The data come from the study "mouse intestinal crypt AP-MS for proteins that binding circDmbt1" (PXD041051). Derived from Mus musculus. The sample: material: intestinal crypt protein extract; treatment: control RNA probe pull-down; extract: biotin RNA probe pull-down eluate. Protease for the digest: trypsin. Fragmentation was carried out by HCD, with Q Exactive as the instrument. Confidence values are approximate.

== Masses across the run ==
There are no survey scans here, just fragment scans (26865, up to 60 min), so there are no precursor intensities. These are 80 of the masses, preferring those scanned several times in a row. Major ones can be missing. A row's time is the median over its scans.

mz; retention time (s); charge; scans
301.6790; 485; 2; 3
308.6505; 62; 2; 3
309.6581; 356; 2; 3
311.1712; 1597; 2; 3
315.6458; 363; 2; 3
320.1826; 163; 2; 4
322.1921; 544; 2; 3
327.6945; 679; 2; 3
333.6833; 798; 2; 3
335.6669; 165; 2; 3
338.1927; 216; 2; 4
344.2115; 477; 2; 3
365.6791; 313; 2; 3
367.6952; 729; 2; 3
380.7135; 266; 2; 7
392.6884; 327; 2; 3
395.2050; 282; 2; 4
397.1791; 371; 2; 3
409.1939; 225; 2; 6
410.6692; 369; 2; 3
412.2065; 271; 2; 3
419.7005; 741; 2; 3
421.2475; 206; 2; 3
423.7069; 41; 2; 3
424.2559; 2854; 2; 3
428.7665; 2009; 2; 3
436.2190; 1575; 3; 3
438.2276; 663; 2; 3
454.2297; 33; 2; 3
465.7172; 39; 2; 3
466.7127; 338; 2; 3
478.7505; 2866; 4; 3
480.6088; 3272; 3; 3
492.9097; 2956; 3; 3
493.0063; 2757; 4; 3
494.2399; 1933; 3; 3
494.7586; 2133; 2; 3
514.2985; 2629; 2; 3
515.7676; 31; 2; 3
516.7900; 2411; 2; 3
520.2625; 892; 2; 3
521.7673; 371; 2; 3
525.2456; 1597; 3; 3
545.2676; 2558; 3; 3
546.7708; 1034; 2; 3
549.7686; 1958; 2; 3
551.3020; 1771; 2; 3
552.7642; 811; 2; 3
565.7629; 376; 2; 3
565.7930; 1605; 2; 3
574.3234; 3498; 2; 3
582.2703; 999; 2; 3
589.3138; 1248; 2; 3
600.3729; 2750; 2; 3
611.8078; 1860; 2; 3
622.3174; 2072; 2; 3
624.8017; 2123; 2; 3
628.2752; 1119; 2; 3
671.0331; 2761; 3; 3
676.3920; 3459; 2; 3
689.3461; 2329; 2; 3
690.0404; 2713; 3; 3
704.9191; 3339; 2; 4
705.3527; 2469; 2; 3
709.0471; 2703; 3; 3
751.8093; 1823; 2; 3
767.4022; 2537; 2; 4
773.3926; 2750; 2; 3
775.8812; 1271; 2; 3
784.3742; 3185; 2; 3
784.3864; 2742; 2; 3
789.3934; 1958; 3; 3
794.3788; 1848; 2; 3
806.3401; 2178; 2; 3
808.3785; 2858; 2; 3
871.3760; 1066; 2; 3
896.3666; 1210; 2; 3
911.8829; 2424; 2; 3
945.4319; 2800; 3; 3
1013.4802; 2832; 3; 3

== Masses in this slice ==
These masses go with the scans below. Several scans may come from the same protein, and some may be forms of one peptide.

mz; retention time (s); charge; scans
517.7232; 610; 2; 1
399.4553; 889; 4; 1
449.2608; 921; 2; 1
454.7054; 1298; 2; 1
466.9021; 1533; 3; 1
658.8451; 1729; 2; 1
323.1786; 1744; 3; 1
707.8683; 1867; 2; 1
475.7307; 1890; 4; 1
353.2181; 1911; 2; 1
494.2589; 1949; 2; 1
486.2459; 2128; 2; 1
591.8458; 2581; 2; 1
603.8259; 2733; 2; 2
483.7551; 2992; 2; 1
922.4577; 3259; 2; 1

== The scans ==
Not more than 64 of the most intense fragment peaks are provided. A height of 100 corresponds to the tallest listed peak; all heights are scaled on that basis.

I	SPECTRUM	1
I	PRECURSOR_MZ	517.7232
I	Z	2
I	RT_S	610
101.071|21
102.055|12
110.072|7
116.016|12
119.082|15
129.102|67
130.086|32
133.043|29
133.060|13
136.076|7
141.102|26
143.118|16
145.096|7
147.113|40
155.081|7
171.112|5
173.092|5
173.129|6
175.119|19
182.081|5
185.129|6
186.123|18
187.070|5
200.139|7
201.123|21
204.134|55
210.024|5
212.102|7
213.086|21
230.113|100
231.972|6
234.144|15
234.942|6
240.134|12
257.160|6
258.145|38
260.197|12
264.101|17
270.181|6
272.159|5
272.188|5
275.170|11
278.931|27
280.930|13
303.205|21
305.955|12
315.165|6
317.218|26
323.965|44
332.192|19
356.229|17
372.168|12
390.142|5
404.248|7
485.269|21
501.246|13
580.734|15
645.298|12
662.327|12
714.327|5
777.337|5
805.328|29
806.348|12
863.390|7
Best candidate: KGAVEC[+57.0215]C[+57.0215]PN
Reliability: near certain
Protein: DnaJ homolog subfamily A member 1 (Dnaja1, P63037)
What each peak is:
- y1, 133.060
- y2, 230.113
- y3, 390.142
- b2, 186.123
- b3, 257.160
- b4, 356.229
- b5, 485.269
- b6, 645.298
- b7, 805.328
- y2-H2O, 212.102
- y2-NH3, 213.086
- b3-NH3, 240.134
- a7, 777.337
- E immonium, 102.055
- C(cam) immonium, 133.043

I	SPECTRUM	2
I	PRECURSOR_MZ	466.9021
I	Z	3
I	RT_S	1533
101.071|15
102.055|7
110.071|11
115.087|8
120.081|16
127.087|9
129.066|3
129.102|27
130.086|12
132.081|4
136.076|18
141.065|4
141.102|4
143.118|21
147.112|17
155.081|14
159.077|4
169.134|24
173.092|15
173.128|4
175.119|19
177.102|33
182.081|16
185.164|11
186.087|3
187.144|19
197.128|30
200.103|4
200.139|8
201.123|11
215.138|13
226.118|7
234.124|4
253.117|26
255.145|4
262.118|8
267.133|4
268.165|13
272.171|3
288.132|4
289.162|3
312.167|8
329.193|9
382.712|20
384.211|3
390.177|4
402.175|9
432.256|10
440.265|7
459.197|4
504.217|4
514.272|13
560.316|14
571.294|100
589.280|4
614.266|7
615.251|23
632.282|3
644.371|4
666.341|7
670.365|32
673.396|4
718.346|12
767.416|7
Best candidate: [+57.0215]-FGQGGAGPVGGQGPR
Reliability: likely
Protein: Splicing factor, proline- and glutamine-rich (Sfpq, Q8VIJ6), if the peptide is right
What each peak is:
- y1, 175.119
- y2, 272.171
- y3, 329.193
- y5, 514.272
- y6, 571.294
- y7, 670.365
- y8, 767.416
- y8^2, 384.211
- b2, 262.118
- b3, 390.177
- b5, 504.217
- b7, 632.282
- y2-NH3, 255.145
- y3-NH3, 312.167
- b7-H2O, 614.266
- b7-NH3, 615.251
- a1, 177.102
- a2, 234.124
- int(GGA), 186.087
- int(AGP), 226.118
- Q immonium, 101.071
- F immonium, 120.081

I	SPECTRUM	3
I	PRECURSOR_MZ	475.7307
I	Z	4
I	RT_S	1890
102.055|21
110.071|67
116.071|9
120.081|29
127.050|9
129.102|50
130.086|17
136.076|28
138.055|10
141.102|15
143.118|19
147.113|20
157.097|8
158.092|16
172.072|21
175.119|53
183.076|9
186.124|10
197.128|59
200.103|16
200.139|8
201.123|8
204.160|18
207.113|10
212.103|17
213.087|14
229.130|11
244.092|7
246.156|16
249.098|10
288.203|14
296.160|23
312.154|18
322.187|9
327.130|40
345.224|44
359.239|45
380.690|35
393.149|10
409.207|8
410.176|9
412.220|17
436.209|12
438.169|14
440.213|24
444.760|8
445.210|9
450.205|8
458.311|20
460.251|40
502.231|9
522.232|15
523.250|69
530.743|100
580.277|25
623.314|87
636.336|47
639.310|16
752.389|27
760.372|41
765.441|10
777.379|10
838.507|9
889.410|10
Best candidate: [+57.0215]-IMDPNIVGNEHYDVAR
Reliability: likely
Protein: ATP synthase F(1) complex catalytic subunit beta, mitochondrial (Atp5f1b, P56480), if the peptide is right
What each peak is:
- y1, 175.119
- y2, 246.156
- y3, 345.224
- y4, 460.251
- y5, 623.314
- y6, 760.372
- y6^2, 380.690
- y7, 889.410
- y7^2, 445.210
- y8^2, 502.231
- y9^2, 530.743
- y10^2, 580.277
- y1-NH3, 158.092
- y2-NH3, 229.130
- y7-H2O^2, 436.209
- y9-NH3^2, 522.232
- a1, 143.118
- int(VG-CO), 129.102
- int(VG), 157.097
- int(GN), 172.072
- int(PN), 212.103
- int(DP), 213.087
- int(NE), 244.092
- int(DPN), 327.130
- int(GNEH), 438.169
- int(DPNI), 440.213
- E immonium, 102.055
- H immonium, 110.071
- Y immonium, 136.076

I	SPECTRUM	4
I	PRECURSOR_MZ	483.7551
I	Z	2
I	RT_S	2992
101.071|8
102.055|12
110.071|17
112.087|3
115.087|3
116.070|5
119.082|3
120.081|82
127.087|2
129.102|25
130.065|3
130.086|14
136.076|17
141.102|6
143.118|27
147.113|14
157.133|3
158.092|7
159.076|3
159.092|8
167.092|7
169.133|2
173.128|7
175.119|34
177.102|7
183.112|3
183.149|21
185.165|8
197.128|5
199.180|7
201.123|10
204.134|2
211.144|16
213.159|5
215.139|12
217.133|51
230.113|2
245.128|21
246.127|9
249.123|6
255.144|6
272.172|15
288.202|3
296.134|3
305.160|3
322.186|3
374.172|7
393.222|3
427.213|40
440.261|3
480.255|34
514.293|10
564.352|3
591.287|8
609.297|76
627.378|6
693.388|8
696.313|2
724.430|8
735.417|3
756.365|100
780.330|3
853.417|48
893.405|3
Best candidate: IPFESAFR
Reliability: near certain
Protein: Fatty acyl-CoA reductase 2 (Far2, Q7TNT2)
What each peak is:
- y1, 175.119
- y2, 322.186
- y3, 393.222
- y4, 480.255
- y5, 609.297
- y6, 756.365
- y7, 853.417
- y7^2, 427.213
- b2, 211.144
- y1-NH3, 158.092
- y2-NH3, 305.160
- y5-H2O, 591.287
- a2, 183.149
- int(SA), 159.076
- int(PF-CO), 217.133
- int(PF), 245.128
- int(PFE), 374.172
- E immonium, 102.055
- R-NH3 immonium, 112.087
- F immonium, 120.081

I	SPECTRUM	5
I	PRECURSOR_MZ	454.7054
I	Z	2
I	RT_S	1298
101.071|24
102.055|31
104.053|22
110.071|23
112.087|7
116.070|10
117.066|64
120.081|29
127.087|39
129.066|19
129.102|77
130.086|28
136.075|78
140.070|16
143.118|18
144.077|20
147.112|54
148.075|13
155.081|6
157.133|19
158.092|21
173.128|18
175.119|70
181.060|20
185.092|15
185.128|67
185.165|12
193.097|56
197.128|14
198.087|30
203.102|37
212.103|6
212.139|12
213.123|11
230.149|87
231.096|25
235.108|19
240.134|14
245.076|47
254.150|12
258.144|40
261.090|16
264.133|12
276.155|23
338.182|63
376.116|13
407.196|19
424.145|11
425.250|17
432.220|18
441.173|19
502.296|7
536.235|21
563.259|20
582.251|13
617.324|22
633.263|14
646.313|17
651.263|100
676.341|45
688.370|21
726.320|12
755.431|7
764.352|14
Best candidate: [+57.0215]-SLDEMEK
Reliability: likely
Protein: Splicing factor, proline- and glutamine-rich (Sfpq, Q8VIJ6), if the peptide is right
What each peak is:
- y1, 147.112
- y2, 276.155
- y3, 407.196
- y4, 536.235
- y5, 651.263
- y6, 764.352
- b2, 258.144
- b5, 633.263
- y1-H2O, 129.102
- y1-NH3, 130.086
- b2-H2O, 240.134
- a1, 117.066
- a2, 230.149
- int(DEM), 376.116
- E immonium, 102.055
- M immonium, 104.053

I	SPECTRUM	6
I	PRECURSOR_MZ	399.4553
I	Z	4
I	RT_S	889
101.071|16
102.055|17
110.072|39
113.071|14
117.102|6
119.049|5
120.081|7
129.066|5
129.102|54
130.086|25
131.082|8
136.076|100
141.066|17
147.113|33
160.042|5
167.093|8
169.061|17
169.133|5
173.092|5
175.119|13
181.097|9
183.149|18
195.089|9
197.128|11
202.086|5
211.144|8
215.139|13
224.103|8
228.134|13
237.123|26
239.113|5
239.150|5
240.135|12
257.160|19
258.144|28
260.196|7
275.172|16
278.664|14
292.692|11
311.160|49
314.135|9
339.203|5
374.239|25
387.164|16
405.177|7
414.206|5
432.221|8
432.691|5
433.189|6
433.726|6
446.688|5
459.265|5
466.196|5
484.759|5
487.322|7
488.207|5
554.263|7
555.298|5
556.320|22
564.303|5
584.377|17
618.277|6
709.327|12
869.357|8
Best candidate: EGTYQGHHTPIVQK
Reliability: very likely
Protein: Cytochrome c oxidase subunit 3 (mt-Co3, P00416)
What each peak is:
- y1, 147.113
- y2, 275.172
- y3, 374.239
- y4, 487.322
- y5, 584.377
- y5^2, 292.692
- b7^2, 387.164
- y1-H2O, 129.102
- y1-NH3, 130.086
- y2-H2O, 257.160
- y2-NH3, 258.144
- y10-NH3^2, 564.303
- b2-H2O, 169.061
- b8-H2O^2, 446.688
- a1, 102.055
- int(GH-CO), 167.093
- int(PI-CO), 183.149
- int(GH), 195.089
- int(PI), 211.144
- int(VQ), 228.134
- int(HT), 239.113
- Q immonium, 101.071
- H immonium, 110.072
- Y immonium, 136.076

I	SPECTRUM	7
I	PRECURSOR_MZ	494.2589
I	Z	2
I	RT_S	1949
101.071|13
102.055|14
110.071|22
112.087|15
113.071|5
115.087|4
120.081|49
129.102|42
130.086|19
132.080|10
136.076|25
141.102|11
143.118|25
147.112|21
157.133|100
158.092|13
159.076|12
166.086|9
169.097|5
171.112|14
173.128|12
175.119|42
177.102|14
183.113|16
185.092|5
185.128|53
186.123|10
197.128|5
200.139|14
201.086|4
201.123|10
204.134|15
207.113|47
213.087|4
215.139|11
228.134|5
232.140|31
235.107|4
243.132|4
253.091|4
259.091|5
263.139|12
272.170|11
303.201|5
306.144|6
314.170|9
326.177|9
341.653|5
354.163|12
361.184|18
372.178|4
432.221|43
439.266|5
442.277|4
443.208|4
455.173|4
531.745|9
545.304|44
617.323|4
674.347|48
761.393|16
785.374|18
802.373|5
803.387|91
Best candidate: ALEELAEGR
Reliability: near certain
Protein: Interferon induced protein with tetratricopeptide repeats 1B like 2 (Ifit1bl2, Q3U687)
What each peak is:
- y1, 175.119
- y2, 232.140
- y3, 361.184
- y4, 432.221
- y5, 545.304
- y6, 674.347
- y7, 803.387
- b2, 185.128
- b3, 314.170
- b4, 443.208
- y1-NH3, 158.092
- y7-H2O, 785.374
- a2, 157.133
- int(AE), 201.086
- int(LE-CO), 215.139
- int(LE), 243.132
- int(EE), 259.091
- int(LEE-H2O), 354.163
- int(LEE), 372.178
- E immonium, 102.055
- R-NH3 immonium, 112.087

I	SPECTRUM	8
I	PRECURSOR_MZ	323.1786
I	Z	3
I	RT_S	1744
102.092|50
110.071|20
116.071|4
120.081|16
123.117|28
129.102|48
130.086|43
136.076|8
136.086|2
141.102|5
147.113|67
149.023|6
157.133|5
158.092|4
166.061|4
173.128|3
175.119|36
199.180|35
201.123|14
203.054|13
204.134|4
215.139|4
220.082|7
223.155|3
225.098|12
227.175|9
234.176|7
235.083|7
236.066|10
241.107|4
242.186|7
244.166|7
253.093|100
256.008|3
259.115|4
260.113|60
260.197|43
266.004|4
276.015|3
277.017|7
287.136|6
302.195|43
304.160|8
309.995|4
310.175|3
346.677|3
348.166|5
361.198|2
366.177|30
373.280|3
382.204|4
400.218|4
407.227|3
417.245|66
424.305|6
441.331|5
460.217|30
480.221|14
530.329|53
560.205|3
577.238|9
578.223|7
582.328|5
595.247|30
Best candidate: DHINDIIK
Reliability: near certain
Protein: Ras GTPase-activating-like protein IQGAP1 (Iqgap1, Q9JKF1)
What each peak is:
- y1, 147.113
- y2, 260.197
- y3, 373.280
- b2, 253.093
- b3, 366.177
- b4, 480.221
- b5, 595.247
- y1-H2O, 129.102
- y1-NH3, 130.086
- y2-H2O, 242.186
- b2-H2O, 235.083
- b3-H2O, 348.166
- b5-H2O, 577.238
- b5-NH3, 578.223
- a2, 225.098
- H immonium, 110.071

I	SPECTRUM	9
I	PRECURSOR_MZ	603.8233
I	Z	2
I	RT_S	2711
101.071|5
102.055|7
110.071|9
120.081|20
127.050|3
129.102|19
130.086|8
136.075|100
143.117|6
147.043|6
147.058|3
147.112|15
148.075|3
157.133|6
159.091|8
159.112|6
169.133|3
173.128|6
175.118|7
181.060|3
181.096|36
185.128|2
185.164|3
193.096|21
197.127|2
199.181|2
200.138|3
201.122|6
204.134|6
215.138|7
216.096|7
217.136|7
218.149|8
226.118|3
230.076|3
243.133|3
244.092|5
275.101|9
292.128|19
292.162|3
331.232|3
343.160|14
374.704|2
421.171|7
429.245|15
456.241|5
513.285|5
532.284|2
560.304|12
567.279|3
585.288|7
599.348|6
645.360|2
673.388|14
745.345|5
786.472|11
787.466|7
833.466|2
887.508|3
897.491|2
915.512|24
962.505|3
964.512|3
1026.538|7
Best candidate: YQELINDIAK
Reliability: near certain
Protein: Ras GTPase-activating-like protein IQGAP1 (Iqgap1, Q9JKF1)
What each peak is:
- y1, 147.112
- y2, 218.149
- y3, 331.232
- y5, 560.304
- y6, 673.388
- y7, 786.472
- y8, 915.512
- b2, 292.128
- b3, 421.171
- y1-H2O, 129.102
- y1-NH3, 130.086
- y2-H2O, 200.138
- y2-NH3, 201.122
- y8-H2O, 897.491
- y9-NH3, 1026.538
- y9-H2O^2, 513.285
- b2-NH3, 275.101
- int(IA-CO), 157.133
- int(IA), 185.128
- int(EL-CO), 215.138
- int(ND), 230.076
- int(EL), 243.133
- int(IND), 343.160
- int(LIND), 456.241
- Q immonium, 101.071
- E immonium, 102.055
- Y immonium, 136.075

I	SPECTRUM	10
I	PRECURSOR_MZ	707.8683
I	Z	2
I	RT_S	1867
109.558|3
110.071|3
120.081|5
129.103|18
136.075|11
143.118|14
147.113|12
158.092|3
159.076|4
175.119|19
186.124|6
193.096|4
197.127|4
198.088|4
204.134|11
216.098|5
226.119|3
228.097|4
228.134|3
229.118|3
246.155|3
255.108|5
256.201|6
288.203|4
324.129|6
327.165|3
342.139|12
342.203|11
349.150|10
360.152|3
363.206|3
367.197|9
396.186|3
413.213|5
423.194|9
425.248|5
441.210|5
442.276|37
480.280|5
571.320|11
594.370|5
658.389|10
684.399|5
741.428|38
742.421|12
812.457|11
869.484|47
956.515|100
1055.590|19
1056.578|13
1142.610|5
Best candidate: GGTGSVSGAGLEPVAR
Reliability: near certain
Protein: Plakophilin-3 (Pkp3, Q9QY23)
What each peak is:
- y1, 175.119
- y2, 246.155
- y4, 442.276
- y5, 571.320
- y6, 684.399
- y7, 741.428
- y8, 812.457
- y9, 869.484
- y10, 956.515
- y11, 1055.590
- y12, 1142.610
- b3, 216.098
- b5, 360.152
- y1-NH3, 158.092
- y4-NH3, 425.248
- b3-H2O, 198.088
- b4-H2O, 255.108
- b5-H2O, 342.139
- b6-H2O, 441.210
- int(GT), 159.076
- int(PV), 197.127

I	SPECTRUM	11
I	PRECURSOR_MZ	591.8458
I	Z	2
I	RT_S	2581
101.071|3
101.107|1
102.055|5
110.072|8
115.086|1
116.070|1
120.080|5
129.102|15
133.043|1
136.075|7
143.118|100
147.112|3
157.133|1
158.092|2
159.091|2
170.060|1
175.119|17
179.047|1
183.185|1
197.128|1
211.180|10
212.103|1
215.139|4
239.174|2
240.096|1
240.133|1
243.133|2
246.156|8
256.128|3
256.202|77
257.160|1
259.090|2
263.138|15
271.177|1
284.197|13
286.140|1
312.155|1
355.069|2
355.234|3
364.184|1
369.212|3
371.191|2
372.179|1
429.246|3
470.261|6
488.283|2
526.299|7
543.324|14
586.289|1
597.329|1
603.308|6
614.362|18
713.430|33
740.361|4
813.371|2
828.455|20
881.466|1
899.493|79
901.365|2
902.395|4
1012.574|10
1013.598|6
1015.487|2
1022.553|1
Best candidate: AVLAATSKFFK
Reliability: very likely
Protein: GDNF-inducible zinc finger protein 1 (Gzf1, Q4VBD9)
What each peak is:
- y1, 147.112
- y7, 828.455
- y8, 899.493
- y9, 1012.574
- b3, 284.197
- b4, 355.234
- y1-H2O, 129.102
- a2, 143.118
- a3, 256.202
- K immonium, 101.107
- F immonium, 120.080

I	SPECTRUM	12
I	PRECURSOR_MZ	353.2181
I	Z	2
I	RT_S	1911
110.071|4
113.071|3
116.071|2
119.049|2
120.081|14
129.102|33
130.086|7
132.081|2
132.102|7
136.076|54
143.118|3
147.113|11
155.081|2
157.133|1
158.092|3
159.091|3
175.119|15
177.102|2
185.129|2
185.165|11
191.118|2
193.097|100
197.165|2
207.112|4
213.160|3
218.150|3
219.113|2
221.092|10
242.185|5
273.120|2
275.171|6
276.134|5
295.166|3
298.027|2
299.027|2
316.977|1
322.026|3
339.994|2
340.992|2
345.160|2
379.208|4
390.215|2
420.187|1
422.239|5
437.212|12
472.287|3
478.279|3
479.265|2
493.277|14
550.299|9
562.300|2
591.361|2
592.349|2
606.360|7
Best candidate: VLAFGAK
Reliability: very likely
What each peak is:
- y1, 147.113
- y2, 218.150
- y3, 275.171
- y4, 422.239
- y5, 493.277
- y6, 606.360
- b2, 213.160
- y1-H2O, 129.102
- y1-NH3, 130.086
- a2, 185.165
- int(AFG), 276.134
- F immonium, 120.081

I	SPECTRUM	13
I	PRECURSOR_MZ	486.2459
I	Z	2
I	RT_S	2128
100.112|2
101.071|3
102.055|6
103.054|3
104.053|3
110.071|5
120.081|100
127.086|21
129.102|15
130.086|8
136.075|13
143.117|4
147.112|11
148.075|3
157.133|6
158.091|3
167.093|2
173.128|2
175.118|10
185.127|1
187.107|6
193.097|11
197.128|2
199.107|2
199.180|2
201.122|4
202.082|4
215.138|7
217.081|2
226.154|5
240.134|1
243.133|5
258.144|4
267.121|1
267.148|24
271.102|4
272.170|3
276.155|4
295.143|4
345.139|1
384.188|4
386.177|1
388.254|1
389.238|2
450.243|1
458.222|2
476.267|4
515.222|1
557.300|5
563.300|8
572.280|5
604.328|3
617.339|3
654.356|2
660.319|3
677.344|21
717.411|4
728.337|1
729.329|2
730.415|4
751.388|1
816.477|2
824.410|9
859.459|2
Best candidate: FFNSSLEK
Reliability: near certain
Protein: WD repeat-containing protein 76 (Wdr76, A6PWY4)
What each peak is:
- y1, 147.112
- y2, 276.155
- y3, 389.238
- y4, 476.267
- y5, 563.300
- y6, 677.344
- y7, 824.410
- b2, 295.143
- y1-H2O, 129.102
- y1-NH3, 130.086
- y2-H2O, 258.144
- y6-NH3, 660.319
- a2, 267.148
- int(SL-CO), 173.128
- int(SL), 201.122
- int(NS), 202.082
- int(LE-CO), 215.138
- int(LE), 243.133
- E immonium, 102.055
- F immonium, 120.081

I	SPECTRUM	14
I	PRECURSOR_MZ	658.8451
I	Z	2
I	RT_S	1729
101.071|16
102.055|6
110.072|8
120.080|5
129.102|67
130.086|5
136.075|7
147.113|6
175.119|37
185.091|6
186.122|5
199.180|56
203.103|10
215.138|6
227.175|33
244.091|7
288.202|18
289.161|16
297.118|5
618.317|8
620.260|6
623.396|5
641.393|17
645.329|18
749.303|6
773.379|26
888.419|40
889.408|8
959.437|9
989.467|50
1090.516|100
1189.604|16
Best candidate: LLTTDQNNEIR
Reliability: near certain
Protein: DNA damage-binding protein 2 (Ddb2, Q99J79)
What each peak is:
- y1, 175.119
- y2, 288.202
- y5, 645.329
- y6, 773.379
- y7, 888.419
- y8, 989.467
- y9, 1090.516
- b2, 227.175
- a2, 199.180
- int(TT-H2O), 185.091
- int(TT), 203.103
- int(LT), 215.138
- int(DQ), 244.091
- Q immonium, 101.071
- E immonium, 102.055

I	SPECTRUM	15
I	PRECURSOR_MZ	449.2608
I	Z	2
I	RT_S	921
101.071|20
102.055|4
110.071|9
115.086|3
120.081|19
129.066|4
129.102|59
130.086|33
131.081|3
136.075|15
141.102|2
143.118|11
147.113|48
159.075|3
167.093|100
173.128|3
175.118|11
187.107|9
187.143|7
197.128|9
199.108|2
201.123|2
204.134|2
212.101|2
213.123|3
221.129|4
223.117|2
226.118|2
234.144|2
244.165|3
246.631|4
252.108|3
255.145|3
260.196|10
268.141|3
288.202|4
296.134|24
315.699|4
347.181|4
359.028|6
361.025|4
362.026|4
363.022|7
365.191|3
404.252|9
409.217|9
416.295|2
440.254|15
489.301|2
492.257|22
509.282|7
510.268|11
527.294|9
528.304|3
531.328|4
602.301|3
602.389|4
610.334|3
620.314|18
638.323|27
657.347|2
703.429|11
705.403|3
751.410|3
Best candidate: H[+57.0215]TLTQIK
Reliability: toss-up
Competing matches: [+57.0215]-HTLTQIK - long shot
The site of the modification is ambiguous.
Protein: T-complex protein 1 subunit zeta (Cct6a, P80317)
What each peak is under the best match:
- y1, 147.113
- y2, 260.196
- y4, 489.301
- y5, 602.389
- y6, 703.429
- b2, 296.134
- b3, 409.217
- b4, 510.268
- b5, 638.323
- b6, 751.410
- y1-H2O, 129.102
- y1-NH3, 130.086
- b4-H2O, 492.257
- b4-H2O^2, 246.631
- b5-H2O, 620.314
- a1, 167.093
- a2, 268.141
- precursor-H2O^2, 440.254
- Q immonium, 101.071
- H immonium, 110.071

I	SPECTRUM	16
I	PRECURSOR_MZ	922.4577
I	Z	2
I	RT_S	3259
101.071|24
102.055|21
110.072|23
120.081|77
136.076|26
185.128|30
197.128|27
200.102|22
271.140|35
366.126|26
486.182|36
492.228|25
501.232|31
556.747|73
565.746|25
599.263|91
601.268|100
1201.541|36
Best candidate: unknown

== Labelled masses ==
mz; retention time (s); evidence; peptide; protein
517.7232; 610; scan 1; KGAVEC[+57.0215]C[+57.0215]PN; Dnaja1
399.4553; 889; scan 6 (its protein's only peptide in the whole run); EGTYQGHHTPIVQK; mt-Co3 (rests on one peptide)
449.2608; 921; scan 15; H[+57.0215]TLTQIK (site uncertain); Cct6a
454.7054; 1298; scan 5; [+57.0215]-SLDEMEK (uncertain); Sfpq, if the peptide is right
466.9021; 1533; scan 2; [+57.0215]-FGQGGAGPVGGQGPR (uncertain); Sfpq, if the peptide is right
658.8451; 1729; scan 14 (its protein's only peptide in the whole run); LLTTDQNNEIR; Ddb2 (rests on one peptide)
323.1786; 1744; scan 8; DHINDIIK; Iqgap1
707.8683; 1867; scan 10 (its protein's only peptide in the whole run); GGTGSVSGAGLEPVAR; Pkp3 (rests on one peptide)
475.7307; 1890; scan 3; [+57.0215]-IMDPNIVGNEHYDVAR (uncertain); Atp5f1b, if the peptide is right
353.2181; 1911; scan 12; VLAFGAK; -
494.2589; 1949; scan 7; ALEELAEGR; Ifit1bl2
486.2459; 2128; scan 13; FFNSSLEK; Wdr76
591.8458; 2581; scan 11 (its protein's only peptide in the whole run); AVLAATSKFFK; Gzf1 (rests on one peptide)
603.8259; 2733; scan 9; YQELINDIAK; Iqgap1
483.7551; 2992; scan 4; IPFESAFR; Far2
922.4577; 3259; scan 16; no label; -

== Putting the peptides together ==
- Scans 8 and 9: 2 peptides of Ras GTPase-activating-like protein IQGAP1 (Iqgap1, Q9JKF1). These scans cover residues 834-841 and 1478-1487 of its 1657 residues.